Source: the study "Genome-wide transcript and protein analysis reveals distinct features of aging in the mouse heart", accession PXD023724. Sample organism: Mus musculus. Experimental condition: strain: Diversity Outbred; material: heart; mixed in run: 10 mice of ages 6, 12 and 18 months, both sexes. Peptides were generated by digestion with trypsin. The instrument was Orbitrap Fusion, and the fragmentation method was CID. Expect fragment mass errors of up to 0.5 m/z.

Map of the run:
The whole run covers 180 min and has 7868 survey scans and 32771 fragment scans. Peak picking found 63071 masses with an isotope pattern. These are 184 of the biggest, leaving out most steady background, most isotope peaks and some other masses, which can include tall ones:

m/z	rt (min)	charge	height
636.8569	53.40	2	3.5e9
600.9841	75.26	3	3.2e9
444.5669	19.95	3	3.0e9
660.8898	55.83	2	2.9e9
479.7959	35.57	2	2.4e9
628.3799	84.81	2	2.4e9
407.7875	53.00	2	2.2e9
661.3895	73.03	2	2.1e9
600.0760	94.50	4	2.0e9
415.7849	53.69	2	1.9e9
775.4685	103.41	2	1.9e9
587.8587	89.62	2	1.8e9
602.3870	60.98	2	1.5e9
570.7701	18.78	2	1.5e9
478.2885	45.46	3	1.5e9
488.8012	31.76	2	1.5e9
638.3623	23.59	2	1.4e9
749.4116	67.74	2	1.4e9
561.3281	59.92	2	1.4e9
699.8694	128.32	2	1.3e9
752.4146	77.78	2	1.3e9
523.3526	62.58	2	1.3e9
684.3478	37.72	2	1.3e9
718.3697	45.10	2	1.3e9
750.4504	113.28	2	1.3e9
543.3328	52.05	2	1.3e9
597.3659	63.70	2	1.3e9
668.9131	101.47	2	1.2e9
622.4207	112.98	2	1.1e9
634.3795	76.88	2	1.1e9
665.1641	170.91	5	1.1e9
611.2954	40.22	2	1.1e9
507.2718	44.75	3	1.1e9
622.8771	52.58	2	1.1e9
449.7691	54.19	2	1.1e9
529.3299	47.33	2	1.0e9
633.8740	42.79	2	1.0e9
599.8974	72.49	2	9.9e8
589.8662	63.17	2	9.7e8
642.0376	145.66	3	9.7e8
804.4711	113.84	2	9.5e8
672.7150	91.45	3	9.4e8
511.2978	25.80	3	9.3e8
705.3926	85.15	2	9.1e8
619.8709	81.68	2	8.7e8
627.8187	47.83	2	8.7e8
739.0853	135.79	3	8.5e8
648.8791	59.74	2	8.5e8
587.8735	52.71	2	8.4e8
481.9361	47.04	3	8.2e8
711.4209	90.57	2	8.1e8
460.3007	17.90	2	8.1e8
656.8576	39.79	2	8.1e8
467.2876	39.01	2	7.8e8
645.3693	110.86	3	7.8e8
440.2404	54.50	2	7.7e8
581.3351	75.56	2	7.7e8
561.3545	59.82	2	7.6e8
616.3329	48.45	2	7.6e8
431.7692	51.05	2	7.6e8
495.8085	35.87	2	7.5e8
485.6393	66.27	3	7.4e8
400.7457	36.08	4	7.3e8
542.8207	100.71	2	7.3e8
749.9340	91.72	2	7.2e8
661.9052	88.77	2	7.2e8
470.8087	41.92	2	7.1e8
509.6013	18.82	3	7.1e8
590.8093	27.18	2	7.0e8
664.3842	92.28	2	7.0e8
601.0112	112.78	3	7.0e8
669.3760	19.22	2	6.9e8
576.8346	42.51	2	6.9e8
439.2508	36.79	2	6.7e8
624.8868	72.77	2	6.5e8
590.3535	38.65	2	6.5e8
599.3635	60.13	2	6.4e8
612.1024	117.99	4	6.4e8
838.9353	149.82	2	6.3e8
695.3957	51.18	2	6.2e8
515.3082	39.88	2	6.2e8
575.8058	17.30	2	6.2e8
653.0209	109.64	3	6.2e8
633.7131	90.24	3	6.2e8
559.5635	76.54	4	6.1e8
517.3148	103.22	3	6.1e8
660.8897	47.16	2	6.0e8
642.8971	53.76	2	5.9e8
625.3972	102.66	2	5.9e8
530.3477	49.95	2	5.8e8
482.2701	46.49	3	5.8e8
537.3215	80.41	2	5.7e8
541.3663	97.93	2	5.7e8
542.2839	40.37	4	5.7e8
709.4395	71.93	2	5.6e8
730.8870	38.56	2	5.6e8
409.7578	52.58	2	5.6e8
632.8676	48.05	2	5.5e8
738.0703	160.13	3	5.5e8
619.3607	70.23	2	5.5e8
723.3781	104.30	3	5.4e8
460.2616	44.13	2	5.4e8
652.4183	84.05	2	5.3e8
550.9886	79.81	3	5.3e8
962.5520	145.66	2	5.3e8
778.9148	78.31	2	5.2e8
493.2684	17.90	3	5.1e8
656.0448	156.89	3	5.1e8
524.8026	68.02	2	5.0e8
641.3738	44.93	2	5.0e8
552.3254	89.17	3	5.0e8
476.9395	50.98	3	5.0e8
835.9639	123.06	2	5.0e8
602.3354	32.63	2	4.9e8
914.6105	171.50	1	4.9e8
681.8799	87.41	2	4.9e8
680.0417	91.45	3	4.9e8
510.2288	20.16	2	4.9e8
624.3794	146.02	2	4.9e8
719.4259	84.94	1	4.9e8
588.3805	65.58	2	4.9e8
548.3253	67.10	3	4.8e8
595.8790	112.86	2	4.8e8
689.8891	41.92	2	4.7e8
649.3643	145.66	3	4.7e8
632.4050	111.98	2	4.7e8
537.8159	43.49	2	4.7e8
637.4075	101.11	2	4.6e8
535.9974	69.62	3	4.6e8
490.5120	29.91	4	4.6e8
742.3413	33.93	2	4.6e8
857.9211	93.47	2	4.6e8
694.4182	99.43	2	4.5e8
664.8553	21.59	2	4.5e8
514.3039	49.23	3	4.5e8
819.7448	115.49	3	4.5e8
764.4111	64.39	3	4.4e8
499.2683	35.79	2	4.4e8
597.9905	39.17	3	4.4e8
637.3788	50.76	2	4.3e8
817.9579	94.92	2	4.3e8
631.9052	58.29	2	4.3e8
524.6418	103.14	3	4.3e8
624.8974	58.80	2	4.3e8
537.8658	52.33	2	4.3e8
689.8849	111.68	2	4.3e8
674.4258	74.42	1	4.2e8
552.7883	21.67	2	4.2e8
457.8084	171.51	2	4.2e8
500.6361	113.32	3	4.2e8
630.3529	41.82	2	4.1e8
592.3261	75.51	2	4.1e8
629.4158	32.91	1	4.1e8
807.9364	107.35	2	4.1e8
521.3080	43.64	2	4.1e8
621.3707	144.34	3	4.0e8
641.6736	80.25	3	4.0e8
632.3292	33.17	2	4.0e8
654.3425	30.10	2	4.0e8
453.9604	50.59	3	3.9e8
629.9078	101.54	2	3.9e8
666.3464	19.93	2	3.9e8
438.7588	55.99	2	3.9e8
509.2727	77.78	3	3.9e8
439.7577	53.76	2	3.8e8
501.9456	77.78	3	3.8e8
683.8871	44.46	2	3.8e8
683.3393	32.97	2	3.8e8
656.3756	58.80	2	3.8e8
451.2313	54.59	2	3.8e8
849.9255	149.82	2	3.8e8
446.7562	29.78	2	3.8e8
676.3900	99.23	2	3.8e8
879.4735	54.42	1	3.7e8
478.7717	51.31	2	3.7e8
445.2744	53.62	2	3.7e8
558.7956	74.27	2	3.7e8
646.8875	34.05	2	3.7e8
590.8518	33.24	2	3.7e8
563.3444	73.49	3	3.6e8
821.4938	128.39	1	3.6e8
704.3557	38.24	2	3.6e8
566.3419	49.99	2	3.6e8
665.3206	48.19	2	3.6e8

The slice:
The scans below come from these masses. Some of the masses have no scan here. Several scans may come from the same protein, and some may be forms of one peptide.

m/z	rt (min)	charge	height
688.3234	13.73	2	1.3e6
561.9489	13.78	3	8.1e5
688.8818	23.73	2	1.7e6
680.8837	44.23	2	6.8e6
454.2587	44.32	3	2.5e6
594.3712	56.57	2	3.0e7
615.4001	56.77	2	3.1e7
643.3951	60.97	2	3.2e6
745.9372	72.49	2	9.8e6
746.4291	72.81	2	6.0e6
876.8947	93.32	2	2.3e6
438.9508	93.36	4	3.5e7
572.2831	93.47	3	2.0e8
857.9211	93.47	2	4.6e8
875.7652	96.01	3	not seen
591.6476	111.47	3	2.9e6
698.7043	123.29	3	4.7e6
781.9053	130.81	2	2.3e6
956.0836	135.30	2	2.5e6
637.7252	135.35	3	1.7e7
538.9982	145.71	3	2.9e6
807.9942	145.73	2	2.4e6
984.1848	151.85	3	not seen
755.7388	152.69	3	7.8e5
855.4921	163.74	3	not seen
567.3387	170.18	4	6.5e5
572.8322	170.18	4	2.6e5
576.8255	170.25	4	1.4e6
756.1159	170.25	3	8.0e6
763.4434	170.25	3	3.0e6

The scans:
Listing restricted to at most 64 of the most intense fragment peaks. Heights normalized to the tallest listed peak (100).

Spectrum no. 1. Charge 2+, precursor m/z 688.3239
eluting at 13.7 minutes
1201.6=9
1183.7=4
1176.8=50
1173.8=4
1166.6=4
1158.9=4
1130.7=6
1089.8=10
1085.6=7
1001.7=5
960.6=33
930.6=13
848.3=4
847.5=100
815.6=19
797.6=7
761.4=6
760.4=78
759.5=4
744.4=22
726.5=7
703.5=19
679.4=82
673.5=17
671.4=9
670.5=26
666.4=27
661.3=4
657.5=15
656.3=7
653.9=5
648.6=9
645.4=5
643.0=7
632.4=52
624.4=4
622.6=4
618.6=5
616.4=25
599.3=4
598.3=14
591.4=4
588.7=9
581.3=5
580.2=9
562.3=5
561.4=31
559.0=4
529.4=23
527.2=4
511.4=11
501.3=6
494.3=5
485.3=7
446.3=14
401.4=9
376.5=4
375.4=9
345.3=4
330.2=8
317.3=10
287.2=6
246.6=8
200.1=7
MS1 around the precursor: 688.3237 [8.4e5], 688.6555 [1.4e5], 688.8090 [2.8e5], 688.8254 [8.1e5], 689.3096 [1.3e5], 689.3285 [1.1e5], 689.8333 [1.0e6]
Ion assignments: b5 847.5, prec-18(2+) 679.4, b4 760.4, y8 960.6, y5 616.4, y4 529.4, y6 703.5, b3 673.5, y5-18 598.3, b8 1201.6, b4 iso1 761.4, a3 645.4, b8-18 1183.7, b5 iso1 848.3
ID: (tmt)-WC(cam)PSSPC(cam)PR
Confidence: 0.85
From: Queuine tRNA-ribosyltransferase catalytic subunit 1 (Qtrt1, A0A1L1SUI5)

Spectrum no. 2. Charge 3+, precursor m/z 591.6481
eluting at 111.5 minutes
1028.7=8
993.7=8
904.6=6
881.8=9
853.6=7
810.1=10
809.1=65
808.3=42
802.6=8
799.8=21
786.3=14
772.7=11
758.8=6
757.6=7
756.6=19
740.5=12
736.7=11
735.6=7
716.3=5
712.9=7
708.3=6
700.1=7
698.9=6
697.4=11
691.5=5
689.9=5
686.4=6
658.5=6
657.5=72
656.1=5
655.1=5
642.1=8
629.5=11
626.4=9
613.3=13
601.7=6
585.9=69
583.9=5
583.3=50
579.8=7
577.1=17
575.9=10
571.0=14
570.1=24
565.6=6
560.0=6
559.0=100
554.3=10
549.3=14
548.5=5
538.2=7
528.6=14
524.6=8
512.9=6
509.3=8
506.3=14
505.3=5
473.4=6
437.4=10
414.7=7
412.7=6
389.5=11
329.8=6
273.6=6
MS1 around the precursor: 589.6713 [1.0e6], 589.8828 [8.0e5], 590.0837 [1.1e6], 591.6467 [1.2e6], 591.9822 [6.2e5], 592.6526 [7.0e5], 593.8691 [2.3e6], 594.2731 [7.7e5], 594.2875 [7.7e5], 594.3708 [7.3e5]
Ion assignments: y10(2+) 559.0, b4 657.5, prec-18(3+) 585.9, b13(2+) 799.8, b5 or b12(2+) 756.6, y5 549.3, b3 or b8-18(2+) 528.6, b9(2+) 613.3, y7-17 740.5, a4 629.5, b4 iso1 658.5
ID: (tmt)-ALNEVFIGESLSSR + a sodium ion in place of a proton (+21.982 Da) (site open)
Confidence: 0.90
From: NAD kinase 2, mitochondrial (Nadk2, Q8C5H8)

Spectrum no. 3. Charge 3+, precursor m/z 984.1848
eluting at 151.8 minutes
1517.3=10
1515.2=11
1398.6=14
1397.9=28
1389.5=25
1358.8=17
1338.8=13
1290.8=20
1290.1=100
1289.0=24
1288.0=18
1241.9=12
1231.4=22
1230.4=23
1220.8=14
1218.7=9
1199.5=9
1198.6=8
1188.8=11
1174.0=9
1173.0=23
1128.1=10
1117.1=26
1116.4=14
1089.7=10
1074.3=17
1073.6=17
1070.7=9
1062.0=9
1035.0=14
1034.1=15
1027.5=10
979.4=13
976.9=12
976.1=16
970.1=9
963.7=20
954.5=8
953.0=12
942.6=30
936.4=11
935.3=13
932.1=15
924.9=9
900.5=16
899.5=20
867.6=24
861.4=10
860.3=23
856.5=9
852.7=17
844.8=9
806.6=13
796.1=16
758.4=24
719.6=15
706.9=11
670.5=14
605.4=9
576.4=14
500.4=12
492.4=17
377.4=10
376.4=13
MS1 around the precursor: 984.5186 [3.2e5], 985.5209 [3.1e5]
Ion assignments: b9 1290.1, y11(2+) or b11-18(2+) 758.4, y19(2+) 1230.4, y6 899.5, b2 492.4, b4 719.6, y3 576.4, b5 806.6, y1 376.4, b7 1089.7, b3 605.4, b8 1218.7
ID: (tmt)-FDLNSPWEAFPAYRQPPESLK(tmt)
Confidence: 0.99
From: NADH dehydrogenase [ubiquinone] iron-sulfur protein 3, mitochondrial (Ndufs3, Q9DCT2)

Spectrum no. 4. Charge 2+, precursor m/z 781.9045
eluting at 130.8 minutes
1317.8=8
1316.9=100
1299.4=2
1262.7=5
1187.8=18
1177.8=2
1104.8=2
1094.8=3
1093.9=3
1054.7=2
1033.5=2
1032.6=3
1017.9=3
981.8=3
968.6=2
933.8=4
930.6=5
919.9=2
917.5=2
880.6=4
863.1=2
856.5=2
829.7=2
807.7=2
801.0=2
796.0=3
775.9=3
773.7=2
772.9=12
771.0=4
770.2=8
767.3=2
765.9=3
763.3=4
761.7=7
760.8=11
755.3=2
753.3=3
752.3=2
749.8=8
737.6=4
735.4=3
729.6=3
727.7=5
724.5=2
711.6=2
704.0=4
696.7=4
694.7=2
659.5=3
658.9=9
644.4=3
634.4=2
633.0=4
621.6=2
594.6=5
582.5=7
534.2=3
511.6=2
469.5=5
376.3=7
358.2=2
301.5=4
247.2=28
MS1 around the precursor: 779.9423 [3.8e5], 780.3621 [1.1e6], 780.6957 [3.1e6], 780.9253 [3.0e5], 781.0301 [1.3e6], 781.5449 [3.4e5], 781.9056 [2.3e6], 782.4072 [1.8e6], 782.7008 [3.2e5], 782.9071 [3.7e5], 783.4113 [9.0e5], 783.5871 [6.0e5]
Ion assignments: b12 1316.9, y2 247.2, b11 1187.8, prec-18(2+) 772.9, b12 iso1 1317.8, y3 376.3, b4 582.5, b3 469.5, b8 930.6, y13 1262.7, b1 301.5, y11 1094.8, y3-18 358.2, b5-18 621.6
ID: (tmt)-APALGGSFSGLEPM
Confidence: 0.99
From: Acyl-coenzyme A thioesterase 2, mitochondrial (Acot2, Q9QYR9)

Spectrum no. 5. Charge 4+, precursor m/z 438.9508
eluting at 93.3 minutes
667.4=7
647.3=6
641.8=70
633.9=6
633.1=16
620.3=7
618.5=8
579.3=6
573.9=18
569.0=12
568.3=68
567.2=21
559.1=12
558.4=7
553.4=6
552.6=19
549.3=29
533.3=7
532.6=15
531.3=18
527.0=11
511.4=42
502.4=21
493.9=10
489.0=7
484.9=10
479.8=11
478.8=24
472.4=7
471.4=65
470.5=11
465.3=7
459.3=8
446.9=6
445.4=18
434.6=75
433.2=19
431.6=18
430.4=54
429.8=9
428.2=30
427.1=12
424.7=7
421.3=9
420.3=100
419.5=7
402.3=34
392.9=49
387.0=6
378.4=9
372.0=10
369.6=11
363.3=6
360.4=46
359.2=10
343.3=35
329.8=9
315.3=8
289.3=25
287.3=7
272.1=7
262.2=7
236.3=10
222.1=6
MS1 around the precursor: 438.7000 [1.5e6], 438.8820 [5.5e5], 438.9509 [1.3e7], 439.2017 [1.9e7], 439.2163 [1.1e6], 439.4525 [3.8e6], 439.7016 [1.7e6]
Ion assignments: y3 420.3, prec-18(4+) 434.6, y10(2+) 641.8, y9(2+) 568.3, b2 471.4, y8(2+) 511.4, b1 343.3, y3-18 402.3, y4 549.3, y2 289.3, b7(2+) 567.2, y4-18 531.3, b6-18(2+) 484.9, b6(2+) 493.9, y3 iso1 421.3, a1 315.3, b3 618.5, b9(2+) 667.4, b2 iso1 472.4, y5 620.3
ID: (tmt)-IQFNESFAEMNR with a calcium ion in place of two protons (+37.947 Da) (unlocalised)
Confidence: 0.90
From: Cytochrome c oxidase subunit 4 isoform 1, mitochondrial (Cox4i1, P19783)

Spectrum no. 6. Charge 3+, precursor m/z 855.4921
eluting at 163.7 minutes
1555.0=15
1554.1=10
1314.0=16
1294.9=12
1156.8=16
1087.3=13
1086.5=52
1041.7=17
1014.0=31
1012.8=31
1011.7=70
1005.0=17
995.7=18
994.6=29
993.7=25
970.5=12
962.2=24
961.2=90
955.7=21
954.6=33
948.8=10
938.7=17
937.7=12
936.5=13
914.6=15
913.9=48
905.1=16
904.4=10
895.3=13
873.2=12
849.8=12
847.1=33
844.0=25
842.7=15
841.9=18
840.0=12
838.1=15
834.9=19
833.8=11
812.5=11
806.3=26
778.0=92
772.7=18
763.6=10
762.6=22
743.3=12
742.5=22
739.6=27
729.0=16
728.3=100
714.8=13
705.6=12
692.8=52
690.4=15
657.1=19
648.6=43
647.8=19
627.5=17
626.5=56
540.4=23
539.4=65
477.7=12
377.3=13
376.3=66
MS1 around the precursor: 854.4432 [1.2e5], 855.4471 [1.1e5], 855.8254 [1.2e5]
Ion assignments: b14(2+) 728.3, b15(2+) 778.0, b19-18(2+) or y17(2+) 961.2, y7 1011.7, y1 376.3, y2 539.4, y3 626.5, b21-18(2+) 1086.5, b13(2+) 692.8, b18(2+) 913.9, y6 954.6, b20(2+) 1014.0, y7 iso1 1012.8, y7-17 994.6, y4 739.6, y14(2+) or b16(2+) 806.3, y7-18 993.7, y2 iso1 540.4, b6 742.5, y6 iso1 955.7, b12(2+) 657.1, y7-17 iso1 995.7, y3 iso1 627.5, y6-18 or b8-18 936.5, y1 iso1 377.3, b6 iso1 743.3, prec-18(3+) 849.8, b19(2+) 970.5, b15 1554.1
ID: (tmt)-GITAAVVIN(deam)GSVAAVGNTISYK(tmt)
Confidence: 0.40
From: Acyl-coenzyme A thioesterase 2, mitochondrial (Acot2, Q9QYR9) (or a close relative), if the peptide is right

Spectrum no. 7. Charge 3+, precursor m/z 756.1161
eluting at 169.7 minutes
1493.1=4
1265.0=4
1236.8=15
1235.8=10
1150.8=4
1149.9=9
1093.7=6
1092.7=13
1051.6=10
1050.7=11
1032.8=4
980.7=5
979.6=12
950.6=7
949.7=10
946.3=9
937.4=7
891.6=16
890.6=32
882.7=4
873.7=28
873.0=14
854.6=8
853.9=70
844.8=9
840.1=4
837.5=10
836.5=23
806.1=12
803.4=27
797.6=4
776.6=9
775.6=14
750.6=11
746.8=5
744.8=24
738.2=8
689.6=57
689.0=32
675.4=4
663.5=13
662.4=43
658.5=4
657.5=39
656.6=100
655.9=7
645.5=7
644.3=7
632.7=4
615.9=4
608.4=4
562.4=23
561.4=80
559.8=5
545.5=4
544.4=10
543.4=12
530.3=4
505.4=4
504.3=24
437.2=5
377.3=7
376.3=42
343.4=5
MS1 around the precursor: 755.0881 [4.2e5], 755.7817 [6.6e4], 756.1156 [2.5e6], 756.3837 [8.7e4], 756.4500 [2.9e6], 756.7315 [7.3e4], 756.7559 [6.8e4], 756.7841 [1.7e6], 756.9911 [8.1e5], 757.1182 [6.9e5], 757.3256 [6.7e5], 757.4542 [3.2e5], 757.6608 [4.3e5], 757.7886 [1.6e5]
Ion assignments: b4 656.6, y3 561.4, b14(2+) 853.9, y4 662.4, y1 376.3, b4 iso1 657.5, y6 890.6, b11(2+) 689.0, b13(2+) 803.4, y2 504.3, y3 iso1 562.4, y6 iso1 891.6, y5 775.6, b8 1092.7, y4 iso1 663.5, b7 979.6, y13(2+) 806.1, b3 543.4, b16(2+) 946.3, y5 iso1 776.6, b9 1149.9, b14-18(2+) 844.8, y4-17 645.5, y1 iso1 377.3, b8 iso1 1093.7, b7 iso1 980.7, b1 343.4, y2 iso1 505.4, b9 iso1 1150.8
ID: (tmt)-LTVLPPELGNLDLTGQK(tmt)
Confidence: 0.99
From: Ras suppressor protein 1 (Rsu1, Q01730)

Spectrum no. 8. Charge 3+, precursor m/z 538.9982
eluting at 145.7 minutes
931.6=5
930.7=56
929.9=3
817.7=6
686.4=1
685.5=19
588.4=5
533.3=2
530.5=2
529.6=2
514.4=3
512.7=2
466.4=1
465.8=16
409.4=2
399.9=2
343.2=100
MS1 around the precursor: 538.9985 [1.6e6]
Ion assignments: y4(2+) 343.2, b6 930.7, y4 685.5, b6(2+) 465.8, b5 817.7, b6 iso1 931.6, y3 588.4, b7(2+) 514.4, a3 529.6, b5(2+) 409.4, y5(2+) 399.9
ID: (tmt)-VVEFLLPPDK(tmt)
Confidence: 0.90
From: Perilipin-1 (Plin1, Q8CGN5)

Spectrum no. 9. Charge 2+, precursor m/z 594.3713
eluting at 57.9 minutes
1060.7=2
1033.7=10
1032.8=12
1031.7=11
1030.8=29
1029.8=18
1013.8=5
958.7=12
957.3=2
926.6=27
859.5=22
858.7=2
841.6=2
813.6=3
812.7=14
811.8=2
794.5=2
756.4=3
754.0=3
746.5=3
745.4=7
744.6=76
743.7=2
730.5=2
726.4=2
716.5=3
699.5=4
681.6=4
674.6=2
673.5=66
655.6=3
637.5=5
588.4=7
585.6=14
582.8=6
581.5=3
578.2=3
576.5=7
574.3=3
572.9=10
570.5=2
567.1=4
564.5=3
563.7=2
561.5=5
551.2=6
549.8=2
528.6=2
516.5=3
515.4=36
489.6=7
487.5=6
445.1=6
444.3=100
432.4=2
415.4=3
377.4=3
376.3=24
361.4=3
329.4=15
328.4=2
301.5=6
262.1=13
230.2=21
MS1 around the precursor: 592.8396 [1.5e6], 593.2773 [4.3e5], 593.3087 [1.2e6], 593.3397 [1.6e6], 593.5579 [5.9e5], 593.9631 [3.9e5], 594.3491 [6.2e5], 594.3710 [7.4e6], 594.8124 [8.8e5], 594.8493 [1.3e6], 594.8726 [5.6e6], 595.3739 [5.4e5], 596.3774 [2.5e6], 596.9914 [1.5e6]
Ion assignments: b2 444.3, y5 744.6, y4 673.5, b3 515.4, y1 376.3, y6 859.5, b1 329.4, b6 812.7, prec-18(2+) 585.6, y2 489.6, y5 iso1 745.4, y3 576.5, b5 699.5, y4-18 655.6, b6 iso1 813.6, b3 iso1 516.5, y1 iso1 377.4, y6-18 841.6, b6-18 794.5, y4 iso1 674.6
ID: (tmt)-VDAPSLK(tmt)
Confidence: 0.99
From: Decorin (Dcn, P28654)

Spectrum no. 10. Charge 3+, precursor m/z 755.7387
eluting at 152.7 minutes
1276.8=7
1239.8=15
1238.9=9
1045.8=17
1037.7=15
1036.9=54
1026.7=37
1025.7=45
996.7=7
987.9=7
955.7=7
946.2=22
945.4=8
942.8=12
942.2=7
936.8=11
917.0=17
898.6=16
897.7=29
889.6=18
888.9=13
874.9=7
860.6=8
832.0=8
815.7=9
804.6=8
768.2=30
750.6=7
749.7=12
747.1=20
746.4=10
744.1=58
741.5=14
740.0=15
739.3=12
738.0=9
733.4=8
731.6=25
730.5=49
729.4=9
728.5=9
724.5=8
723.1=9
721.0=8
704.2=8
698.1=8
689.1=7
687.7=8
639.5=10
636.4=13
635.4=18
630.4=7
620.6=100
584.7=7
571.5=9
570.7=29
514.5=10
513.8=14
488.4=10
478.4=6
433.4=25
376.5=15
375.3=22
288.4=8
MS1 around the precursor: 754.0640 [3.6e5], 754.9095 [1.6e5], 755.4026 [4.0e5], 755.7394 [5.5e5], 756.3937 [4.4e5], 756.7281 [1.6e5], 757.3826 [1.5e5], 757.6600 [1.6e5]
Ion assignments: b10(2+) 620.6, b17-18(2+) 1036.9, b5 730.5, y8 1025.7, y13(2+) 768.2, b4 or b9(2+) 570.7, y7 897.7, b5 iso1 731.6, y3 375.3, y5 635.4, b17(2+) 1045.8, y7 iso1 898.6, b10 1239.8, b15-18(2+) 936.8, y4 488.4, b13(2+) 815.7, y10 1238.9, b7 955.7, b7(2+) 478.4
ID: (tmt)-IAGVC(cam)PQANVQFDFLTVR with an M+1 precursor
Confidence: 0.99
From: ABC-type organic anion transporter ABCA8B (Abca8b, Q8K440)

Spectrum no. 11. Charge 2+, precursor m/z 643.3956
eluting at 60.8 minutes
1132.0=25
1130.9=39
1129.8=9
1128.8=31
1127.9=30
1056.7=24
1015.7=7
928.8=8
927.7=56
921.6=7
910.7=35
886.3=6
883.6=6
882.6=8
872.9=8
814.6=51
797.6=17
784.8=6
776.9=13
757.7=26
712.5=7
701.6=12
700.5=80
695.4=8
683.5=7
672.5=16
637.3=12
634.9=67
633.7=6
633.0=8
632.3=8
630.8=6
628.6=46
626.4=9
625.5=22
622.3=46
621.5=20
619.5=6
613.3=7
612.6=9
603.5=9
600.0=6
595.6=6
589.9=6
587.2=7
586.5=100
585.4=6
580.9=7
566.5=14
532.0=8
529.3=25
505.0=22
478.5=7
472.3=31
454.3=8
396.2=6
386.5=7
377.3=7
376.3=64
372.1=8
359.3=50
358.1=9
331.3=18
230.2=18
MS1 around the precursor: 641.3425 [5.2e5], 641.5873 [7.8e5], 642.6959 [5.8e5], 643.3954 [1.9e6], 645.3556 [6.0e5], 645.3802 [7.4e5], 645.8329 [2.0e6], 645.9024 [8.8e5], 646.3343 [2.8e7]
Ion assignments: y3 or b4 586.5, y4 or b5 700.5, y1 376.3, y7 927.7, y6 814.6, b1 359.3, b7 910.7, b2 472.3, y5 757.7, a1 331.3, b6 797.6, a5 672.5, b2-18 454.3, a7 882.6, y7 iso1 928.8, y1 iso1 377.3
ID: (tmt)-ELGGNPLK(tmt)
Confidence: 0.99
From: Decorin (Dcn, P28654)

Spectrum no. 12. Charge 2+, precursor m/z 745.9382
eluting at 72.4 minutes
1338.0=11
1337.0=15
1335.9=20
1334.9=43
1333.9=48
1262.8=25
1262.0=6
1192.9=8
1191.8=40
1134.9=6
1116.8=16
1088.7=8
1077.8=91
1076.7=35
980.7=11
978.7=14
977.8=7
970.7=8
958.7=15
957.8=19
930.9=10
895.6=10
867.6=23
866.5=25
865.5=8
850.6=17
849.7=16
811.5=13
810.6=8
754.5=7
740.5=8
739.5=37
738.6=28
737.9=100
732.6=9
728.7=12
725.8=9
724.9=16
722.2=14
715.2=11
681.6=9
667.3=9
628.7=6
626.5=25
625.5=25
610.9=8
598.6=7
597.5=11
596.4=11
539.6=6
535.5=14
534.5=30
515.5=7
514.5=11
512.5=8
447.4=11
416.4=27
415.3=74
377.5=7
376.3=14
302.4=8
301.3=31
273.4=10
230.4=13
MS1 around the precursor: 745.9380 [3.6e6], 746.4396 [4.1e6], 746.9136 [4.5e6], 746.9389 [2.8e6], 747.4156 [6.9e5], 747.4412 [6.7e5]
Ion assignments: prec-17(2+) 737.9, b2 415.3, y8 1076.7, b1 301.3, y3 534.5, y5 738.6, b2 iso1 416.4, b4 625.5, y6 866.5, b7 957.8, y1 376.3, y3 iso1 535.5, y2 447.4, a1 273.4, y4 681.6, b3 512.5, b6 810.6
ID: (tmt)-ANPIQGFSAK(tmt)
Confidence: 0.99
From: Cytochrome c oxidase subunit 4 isoform 1, mitochondrial (Cox4i1, P19783)

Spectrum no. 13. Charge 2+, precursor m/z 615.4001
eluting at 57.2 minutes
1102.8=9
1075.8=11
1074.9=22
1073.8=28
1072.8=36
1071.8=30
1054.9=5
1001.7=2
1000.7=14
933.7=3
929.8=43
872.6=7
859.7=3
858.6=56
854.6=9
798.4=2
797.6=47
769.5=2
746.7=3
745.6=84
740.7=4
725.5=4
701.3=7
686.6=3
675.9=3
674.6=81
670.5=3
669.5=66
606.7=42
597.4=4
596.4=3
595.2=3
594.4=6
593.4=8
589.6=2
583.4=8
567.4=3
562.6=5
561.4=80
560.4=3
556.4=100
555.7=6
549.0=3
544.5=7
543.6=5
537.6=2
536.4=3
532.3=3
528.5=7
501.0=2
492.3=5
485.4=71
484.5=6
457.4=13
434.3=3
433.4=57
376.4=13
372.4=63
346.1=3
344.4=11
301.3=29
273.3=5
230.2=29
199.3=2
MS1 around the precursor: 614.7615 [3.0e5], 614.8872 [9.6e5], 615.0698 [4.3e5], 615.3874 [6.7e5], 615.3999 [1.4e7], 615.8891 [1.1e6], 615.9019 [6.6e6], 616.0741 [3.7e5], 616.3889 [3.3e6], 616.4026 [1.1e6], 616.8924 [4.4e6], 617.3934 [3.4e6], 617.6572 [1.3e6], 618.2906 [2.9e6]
Ion assignments: b4 556.4, y5 745.6, y4 674.6, y3 561.4, b3 485.4, b5 669.5, b2 372.4, y2 433.4, y6 858.6, b6 797.6, y7 929.8, prec-18(2+) 606.7, b1 301.3, a3 457.4, y1 376.4, a2 344.4, b7 854.6, a4 528.5, y3-17 544.5, y3 iso1 562.6, a1 273.3, y2 iso1 434.3, y5 iso1 746.7, b5 iso1 670.5, y6 iso1 859.7, b6 iso1 798.4
ID: (tmt)-AALAIQGK(tmt)
Confidence: 0.99
From: Purkinje cell protein 4-like protein 1 (Pcp4l1, Q6W8Q3)

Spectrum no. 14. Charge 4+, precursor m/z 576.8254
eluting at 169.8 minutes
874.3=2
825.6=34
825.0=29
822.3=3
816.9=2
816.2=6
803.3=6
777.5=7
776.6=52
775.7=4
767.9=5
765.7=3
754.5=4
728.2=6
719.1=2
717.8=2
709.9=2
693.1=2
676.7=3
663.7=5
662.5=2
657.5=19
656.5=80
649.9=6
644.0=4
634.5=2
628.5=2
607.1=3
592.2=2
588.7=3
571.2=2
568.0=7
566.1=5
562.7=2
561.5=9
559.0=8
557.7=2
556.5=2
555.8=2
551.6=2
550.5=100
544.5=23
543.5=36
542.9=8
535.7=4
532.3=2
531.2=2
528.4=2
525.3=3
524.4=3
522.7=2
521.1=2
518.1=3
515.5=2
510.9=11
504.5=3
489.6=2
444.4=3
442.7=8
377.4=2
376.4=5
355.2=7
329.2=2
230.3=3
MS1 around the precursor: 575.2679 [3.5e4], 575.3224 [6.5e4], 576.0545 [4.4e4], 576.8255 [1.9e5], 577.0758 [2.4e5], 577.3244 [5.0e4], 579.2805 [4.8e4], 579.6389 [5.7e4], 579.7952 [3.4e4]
Ion assignments: none made
ID: not identified

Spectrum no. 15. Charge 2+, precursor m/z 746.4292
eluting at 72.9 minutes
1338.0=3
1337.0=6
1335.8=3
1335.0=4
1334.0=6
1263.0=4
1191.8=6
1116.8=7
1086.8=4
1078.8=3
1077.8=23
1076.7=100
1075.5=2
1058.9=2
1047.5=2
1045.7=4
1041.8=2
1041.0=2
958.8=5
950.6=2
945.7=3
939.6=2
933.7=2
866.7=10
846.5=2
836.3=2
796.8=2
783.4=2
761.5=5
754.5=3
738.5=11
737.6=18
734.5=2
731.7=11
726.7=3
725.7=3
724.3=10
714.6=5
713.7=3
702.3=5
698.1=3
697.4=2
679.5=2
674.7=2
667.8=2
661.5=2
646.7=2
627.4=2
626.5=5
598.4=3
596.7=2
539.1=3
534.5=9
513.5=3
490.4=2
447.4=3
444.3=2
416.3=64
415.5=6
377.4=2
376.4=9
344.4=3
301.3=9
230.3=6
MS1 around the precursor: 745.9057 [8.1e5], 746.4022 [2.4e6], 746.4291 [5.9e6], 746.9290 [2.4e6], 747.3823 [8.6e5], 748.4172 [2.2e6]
Compared with scan 12, the neutral mass is about 0.98 Da heavier. The peaks in common include that scan's b1, y1, y2, y3, y6 and y8.
Ion assignments: y8 1076.7, b2 416.3, y8 iso1 1077.8, y6 866.7, y3 534.5, b1 301.3, y1 376.4, b9 1116.8, y9 1191.8, b7 958.8, b4 626.5, b8 1045.7, y2 447.4, y8(2+) 539.1, a4 598.4, b3 513.5, b5 754.5, b4 iso1 627.4, y1 iso1 377.4
ID: (tmt)-AN(deam)PIQGFSAK(tmt)
Confidence: 0.99
From: Cytochrome c oxidase subunit 4 isoform 1, mitochondrial (Cox4i1, P19783)

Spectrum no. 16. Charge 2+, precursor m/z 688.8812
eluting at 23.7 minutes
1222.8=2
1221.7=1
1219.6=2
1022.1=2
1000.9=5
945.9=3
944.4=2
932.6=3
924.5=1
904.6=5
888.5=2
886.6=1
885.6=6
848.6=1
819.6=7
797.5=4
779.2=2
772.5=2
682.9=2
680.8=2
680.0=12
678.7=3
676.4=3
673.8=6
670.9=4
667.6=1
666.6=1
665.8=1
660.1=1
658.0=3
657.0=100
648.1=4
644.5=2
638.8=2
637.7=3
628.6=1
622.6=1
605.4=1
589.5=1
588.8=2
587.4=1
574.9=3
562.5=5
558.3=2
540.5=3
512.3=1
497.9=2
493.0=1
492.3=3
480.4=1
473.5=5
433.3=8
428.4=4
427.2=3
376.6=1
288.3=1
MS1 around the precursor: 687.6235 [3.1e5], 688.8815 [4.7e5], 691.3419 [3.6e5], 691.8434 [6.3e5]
Ion assignments: prec-18(2+) 680.0, y6 885.6, b6 904.6, y2 473.5, b2 492.3
ID: (tmt)-M(ox)DLQGNPK(tmt)
Confidence: 0.90
From: Myosin-binding protein H-like (Mybphl, Q5FW53)

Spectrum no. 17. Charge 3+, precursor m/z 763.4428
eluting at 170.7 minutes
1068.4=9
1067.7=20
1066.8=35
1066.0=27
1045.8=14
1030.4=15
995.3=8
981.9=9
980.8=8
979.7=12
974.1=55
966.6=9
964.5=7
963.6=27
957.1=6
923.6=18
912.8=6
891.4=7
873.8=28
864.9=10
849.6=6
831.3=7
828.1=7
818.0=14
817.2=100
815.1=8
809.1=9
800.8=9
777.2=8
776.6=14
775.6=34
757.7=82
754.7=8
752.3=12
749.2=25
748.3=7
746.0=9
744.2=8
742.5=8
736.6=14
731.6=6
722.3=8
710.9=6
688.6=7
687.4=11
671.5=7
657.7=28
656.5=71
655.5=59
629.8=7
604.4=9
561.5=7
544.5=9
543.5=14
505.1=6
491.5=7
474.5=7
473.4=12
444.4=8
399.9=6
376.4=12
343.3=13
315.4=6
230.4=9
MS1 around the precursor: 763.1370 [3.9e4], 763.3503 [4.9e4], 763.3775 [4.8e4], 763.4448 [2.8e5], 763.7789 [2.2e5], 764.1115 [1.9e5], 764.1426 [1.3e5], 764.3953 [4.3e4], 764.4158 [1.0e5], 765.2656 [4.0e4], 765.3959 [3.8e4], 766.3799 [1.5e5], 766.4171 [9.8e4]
Compared with scan 7, the neutral mass is about 21.98 Da heavier. The peaks in common include scan 7's b1, b3, b4, b7, y1 and y5. Shifted by that mass, divided by the ion's charge: scan 7's b16(2+) to 957.1, y13(2+) to 817.2.
Ion assignments: y13(2+) 817.2, b4 656.5, y10(2+) 655.5, y5 775.6, b4 iso1 657.7, y14(2+) 873.8, b3 543.5, y5 iso1 776.6, b1 343.3, b7 979.7, y1 376.4, b7 iso1 980.8, b2 444.4, a1 315.4, b16(2+) 957.1
ID: (tmt)-LTVLPPELGNLDLTGQK(tmt), carrying a sodium ion in place of a proton (+21.982 Da) at an undetermined site
Confidence: 0.90
From: Ras suppressor protein 1 (Rsu1, Q01730)

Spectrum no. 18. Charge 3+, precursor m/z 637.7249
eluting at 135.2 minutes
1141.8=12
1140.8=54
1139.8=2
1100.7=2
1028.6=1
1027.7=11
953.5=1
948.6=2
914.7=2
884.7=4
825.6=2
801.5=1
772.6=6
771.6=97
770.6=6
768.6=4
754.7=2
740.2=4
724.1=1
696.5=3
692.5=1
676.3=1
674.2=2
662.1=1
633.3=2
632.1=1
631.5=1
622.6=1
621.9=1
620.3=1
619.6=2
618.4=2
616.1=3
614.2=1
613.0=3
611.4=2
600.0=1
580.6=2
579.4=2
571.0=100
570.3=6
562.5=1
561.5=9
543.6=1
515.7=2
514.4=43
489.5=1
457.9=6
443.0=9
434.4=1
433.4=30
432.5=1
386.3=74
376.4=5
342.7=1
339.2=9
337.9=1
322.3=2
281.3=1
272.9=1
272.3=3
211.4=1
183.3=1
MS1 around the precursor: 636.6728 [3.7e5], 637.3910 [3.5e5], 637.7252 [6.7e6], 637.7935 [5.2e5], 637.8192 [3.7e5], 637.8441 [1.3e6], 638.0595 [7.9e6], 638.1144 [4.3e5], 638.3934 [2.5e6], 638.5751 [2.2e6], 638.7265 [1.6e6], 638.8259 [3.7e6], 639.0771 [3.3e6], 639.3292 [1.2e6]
Ion assignments: b9(2+) 571.0, y5 771.6, y5(2+) 386.3, b9 1140.8, b8(2+) 514.4, y2 433.4, b9 iso1 1141.8, b8 1027.7, y6(2+) 443.0, y3 561.5, b7(2+) 457.9, y5 iso1 772.6, b4-18 570.3, y1 376.4, y6 884.7, b12(2+) 740.2, y9(2+) 613.0, b8 iso1 1028.6, y2 iso1 434.4, y3 iso1 562.5
ID: (tmt)-AGETVNLLIPIQGK(tmt)
Confidence: 0.99
From: Myosin-binding protein H-like (Mybphl, Q5FW53)

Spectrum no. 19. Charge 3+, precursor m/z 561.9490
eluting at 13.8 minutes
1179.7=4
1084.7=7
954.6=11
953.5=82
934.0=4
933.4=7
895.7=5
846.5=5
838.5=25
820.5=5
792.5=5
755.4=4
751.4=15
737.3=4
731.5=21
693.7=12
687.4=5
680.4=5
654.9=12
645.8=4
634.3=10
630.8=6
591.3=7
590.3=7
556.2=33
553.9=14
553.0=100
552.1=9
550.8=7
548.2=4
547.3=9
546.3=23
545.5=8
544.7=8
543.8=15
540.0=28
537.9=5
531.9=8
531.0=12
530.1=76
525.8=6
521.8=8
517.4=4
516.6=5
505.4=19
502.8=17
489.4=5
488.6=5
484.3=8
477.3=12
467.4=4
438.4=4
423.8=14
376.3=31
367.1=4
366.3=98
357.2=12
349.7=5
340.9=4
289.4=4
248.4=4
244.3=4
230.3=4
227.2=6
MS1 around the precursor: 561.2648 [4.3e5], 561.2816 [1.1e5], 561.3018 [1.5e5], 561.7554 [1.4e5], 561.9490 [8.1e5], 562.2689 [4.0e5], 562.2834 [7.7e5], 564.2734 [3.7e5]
Ion assignments: y4(2+) 366.3, b10 953.5, prec-18(3+) 556.2, y1 376.3, b9 838.5, y4 731.5, y2 505.4, y7(2+) 502.8, b8 751.4, y5(2+) 423.8, b10(2+) 477.3, b13(2+) 654.9, b10 iso1 954.6, y3 634.3, b12(2+) 590.3, y6 933.4, b11(2+) 525.8, b7 680.4, y5 846.5, b9-18 820.5, b7(2+) 340.9, b5 438.4, y6(2+) 467.4, b13-18(2+) 645.8, b12 1179.7
ID: TPPAANQASDPEEK(tmt)
Confidence: 0.99
From: Purkinje cell protein 4-like protein 1 (Pcp4l1, Q6W8Q3)

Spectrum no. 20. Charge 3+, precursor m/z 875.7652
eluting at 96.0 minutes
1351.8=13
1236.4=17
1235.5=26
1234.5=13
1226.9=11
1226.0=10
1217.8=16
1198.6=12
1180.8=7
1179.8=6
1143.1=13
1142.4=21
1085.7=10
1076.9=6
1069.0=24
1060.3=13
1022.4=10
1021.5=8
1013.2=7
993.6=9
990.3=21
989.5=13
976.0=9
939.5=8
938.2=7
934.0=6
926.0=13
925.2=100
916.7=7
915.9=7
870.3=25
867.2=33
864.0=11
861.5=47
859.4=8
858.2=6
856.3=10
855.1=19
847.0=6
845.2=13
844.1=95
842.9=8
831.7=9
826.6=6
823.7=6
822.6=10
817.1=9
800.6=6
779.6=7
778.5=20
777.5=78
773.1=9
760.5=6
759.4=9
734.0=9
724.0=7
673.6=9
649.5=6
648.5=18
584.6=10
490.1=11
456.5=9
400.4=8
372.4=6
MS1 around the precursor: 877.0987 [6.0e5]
Ion assignments: none made
ID: unassigned

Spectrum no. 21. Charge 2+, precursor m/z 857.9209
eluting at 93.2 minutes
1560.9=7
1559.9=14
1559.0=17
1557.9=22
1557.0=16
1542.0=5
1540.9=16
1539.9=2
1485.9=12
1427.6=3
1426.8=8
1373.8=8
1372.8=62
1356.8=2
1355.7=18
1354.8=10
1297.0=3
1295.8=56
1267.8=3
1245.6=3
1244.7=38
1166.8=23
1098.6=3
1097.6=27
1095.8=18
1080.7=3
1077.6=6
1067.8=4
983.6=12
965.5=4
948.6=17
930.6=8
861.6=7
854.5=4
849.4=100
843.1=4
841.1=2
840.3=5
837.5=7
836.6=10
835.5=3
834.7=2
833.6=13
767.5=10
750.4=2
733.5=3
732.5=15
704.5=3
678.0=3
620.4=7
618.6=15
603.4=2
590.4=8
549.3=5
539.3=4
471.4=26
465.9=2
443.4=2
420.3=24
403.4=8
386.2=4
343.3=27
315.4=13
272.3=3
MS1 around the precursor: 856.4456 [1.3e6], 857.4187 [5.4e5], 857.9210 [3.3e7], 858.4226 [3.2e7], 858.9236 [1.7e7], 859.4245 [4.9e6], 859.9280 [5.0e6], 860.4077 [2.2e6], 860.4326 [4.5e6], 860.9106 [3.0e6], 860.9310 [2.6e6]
Relative to scan 5, the neutral mass is about 37.95 Da lighter. Shared peaks include that scan's b1, b2, b3, y3, y4 and y5.
Ion assignments: prec-18(2+) 849.4, y11 1372.8, b9 1295.8, y10 1244.7, b1 343.3, y9 1097.6, b2 471.4, y3 420.3, b8 1166.8, y11-17 1355.7, b7 1095.8, b6 948.6, b11 1540.9, b4 732.5, b3 618.6, a1 315.4, a5 833.6, y8 983.6, y6 767.5, b10 1426.8, b6-18 930.6, a3 590.4, y11 iso1 1373.8, y5 620.4, b5 861.6, b7-18 1077.6, y4 549.3, b11 iso1 1542.0, y8-18 965.5, y7 854.5, b4 iso1 733.5, y2-17 272.3, y9-17 1080.7, a9 1267.8, b9 iso1 1297.0, y10 iso1 1245.6, b10 iso1 1427.6, y9 iso1 1098.6, a4 704.5, y11-18(2+) 678.0, y6-17 750.4, a2 443.4, y5-17 603.4, y11-17 iso1 1356.8
ID: (tmt)-IQFNESFAEMNR
Confidence: 0.99
From: Cytochrome c oxidase subunit 4 isoform 1, mitochondrial (Cox4i1, P19783)

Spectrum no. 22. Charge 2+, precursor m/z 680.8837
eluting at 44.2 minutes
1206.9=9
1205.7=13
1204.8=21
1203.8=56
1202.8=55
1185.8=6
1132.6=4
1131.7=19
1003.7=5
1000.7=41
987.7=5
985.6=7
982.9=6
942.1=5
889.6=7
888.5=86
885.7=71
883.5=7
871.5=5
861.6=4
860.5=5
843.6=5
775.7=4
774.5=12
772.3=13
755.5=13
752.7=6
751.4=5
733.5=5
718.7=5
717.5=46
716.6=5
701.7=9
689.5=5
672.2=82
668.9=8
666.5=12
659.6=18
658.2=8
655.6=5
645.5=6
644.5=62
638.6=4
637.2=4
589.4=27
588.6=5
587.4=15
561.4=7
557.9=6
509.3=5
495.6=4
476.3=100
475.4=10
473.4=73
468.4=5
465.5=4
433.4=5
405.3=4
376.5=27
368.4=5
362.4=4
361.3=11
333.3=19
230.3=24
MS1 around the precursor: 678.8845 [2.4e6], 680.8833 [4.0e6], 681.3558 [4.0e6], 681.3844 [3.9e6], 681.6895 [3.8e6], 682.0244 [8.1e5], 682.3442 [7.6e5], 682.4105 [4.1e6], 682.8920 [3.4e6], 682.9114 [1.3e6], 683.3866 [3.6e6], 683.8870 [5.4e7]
Compared with scan 16, this peptide measures about 16.00 Da lighter. Recurring here: scan 16's y2 and y6. Shifted by that mass: scan 16's b2 to 476.3, b6 to 888.5.
Ion assignments: b2 476.3, b6 888.5, prec-18(2+) 672.2, y2 473.4, y6 885.7, y4 644.5, b4 717.5, y7 1000.7, b3 589.4, y1 376.5, a1 333.3, y3 587.4, y5-17 755.5, b5 774.5, b1 361.3, b7 985.6, a3 561.4, b6 iso1 889.6, y4 iso1 645.5, a4 689.5, a6 860.5, b6-17 871.5, b4 iso1 718.7, y3 iso1 588.6
ID: (tmt)-MDLQGNPK(tmt)
Confidence: 0.99
From: Myosin-binding protein H-like (Mybphl, Q5FW53)

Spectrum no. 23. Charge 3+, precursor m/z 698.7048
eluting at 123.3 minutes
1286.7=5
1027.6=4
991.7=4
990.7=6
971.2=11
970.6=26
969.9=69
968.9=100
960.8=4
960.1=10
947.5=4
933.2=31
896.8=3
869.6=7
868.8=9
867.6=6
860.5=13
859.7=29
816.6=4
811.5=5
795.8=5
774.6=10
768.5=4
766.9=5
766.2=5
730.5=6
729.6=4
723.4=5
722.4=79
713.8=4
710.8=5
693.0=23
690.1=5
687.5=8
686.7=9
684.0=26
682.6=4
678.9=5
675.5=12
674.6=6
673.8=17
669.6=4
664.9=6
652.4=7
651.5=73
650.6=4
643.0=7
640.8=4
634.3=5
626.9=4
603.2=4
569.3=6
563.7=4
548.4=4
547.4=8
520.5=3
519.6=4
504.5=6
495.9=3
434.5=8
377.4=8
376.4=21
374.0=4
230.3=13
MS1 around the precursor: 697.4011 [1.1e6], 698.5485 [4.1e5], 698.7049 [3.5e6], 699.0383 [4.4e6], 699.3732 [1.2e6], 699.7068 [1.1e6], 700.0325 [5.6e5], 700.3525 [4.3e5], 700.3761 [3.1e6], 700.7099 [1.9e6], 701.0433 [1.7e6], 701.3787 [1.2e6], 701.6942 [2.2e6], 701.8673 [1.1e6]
Ion assignments: none made
ID: no reliable match

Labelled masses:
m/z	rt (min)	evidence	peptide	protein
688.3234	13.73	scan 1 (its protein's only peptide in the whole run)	(tmt)-WC(cam)PSSPC(cam)PR	Qtrt1 (rests on one peptide)
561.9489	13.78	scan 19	TPPAANQASDPEEK(tmt)	Pcp4l1
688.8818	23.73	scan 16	(tmt)-M(ox)DLQGNPK(tmt)	Mybphl
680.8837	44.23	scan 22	(tmt)-MDLQGNPK(tmt)	Mybphl
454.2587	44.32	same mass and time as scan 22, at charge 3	(tmt)-MDLQGNPK(tmt)	Mybphl
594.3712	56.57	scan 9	(tmt)-VDAPSLK(tmt)	Dcn
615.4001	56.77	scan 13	(tmt)-AALAIQGK(tmt)	Pcp4l1
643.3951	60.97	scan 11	(tmt)-ELGGNPLK(tmt)	Dcn
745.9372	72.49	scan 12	(tmt)-ANPIQGFSAK(tmt)	Cox4i1
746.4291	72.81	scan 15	(tmt)-AN(deam)PIQGFSAK(tmt)	Cox4i1
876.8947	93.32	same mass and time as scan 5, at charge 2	(tmt)-IQFNESFAEMNR with a calcium ion in place of two protons (+37.947 Da); the site is not settled	Cox4i1
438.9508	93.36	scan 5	(tmt)-IQFNESFAEMNR and a calcium ion in place of two protons (+37.947 Da), position not fixed by the fragments	Cox4i1
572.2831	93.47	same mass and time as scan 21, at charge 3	(tmt)-IQFNESFAEMNR	Cox4i1
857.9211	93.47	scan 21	(tmt)-IQFNESFAEMNR	Cox4i1
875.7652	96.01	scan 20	unknown	-
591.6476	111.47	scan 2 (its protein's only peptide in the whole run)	(tmt)-ALNEVFIGESLSSR with a sodium ion in place of a proton (+21.982 Da) (unlocalised)	Nadk2 (rests on one peptide)
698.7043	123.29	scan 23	unknown	-
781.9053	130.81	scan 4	(tmt)-APALGGSFSGLEPM	Acot2
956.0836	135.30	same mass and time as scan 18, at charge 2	(tmt)-AGETVNLLIPIQGK(tmt)	Mybphl
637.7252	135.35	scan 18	(tmt)-AGETVNLLIPIQGK(tmt)	Mybphl
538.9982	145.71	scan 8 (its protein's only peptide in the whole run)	(tmt)-VVEFLLPPDK(tmt)	Plin1 (rests on one peptide)
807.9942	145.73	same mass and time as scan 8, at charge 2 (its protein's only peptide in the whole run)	(tmt)-VVEFLLPPDK(tmt)	Plin1 (rests on one peptide)
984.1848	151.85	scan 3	(tmt)-FDLNSPWEAFPAYRQPPESLK(tmt)	Ndufs3
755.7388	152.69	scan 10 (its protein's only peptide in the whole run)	(tmt)-IAGVC(cam)PQANVQFDFLTVR with an M+1 precursor	Abca8b (rests on one peptide)
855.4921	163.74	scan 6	(tmt)-GITAAVVIN(deam)GSVAAVGNTISYK(tmt) (only a guess)	Acot2 (or a close relative), if the peptide is right
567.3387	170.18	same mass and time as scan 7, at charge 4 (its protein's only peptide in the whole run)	(tmt)-LTVLPPELGNLDLTGQK(tmt)	Rsu1 (rests on one peptide)
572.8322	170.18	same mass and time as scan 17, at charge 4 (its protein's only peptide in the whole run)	(tmt)-LTVLPPELGNLDLTGQK(tmt) plus a sodium ion in place of a proton (+21.982 Da), site not determined	Rsu1 (rests on one peptide)
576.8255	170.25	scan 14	unknown	-
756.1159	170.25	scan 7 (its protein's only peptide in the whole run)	(tmt)-LTVLPPELGNLDLTGQK(tmt)	Rsu1 (rests on one peptide)
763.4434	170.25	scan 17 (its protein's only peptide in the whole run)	(tmt)-LTVLPPELGNLDLTGQK(tmt) with a sodium ion in place of a proton (+21.982 Da); the site is not settled	Rsu1 (rests on one peptide)

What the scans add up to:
- Scans 5, 12, 15 and 21: 2 peptides of Cytochrome c oxidase subunit 4 isoform 1, mitochondrial (Cox4i1, P19783). These scans cover residues 84-95 and 150-159 of its 169 residues.
- Scans 9 and 11: 2 peptides of Decorin (Dcn, P28654). These scans cover residues 175-182 and 231-237 of its 354 residues.
- Scans 13 and 19: 2 peptides of Purkinje cell protein 4-like protein 1 (Pcp4l1, Q6W8Q3). These scans cover residues 8-21 and 48-55 of its 68 residues.
- Scans 16, 18 and 22: 2 peptides of Myosin-binding protein H-like (Mybphl, Q5FW53). These scans cover residues 68-81 and 300-307 of its 355 residues.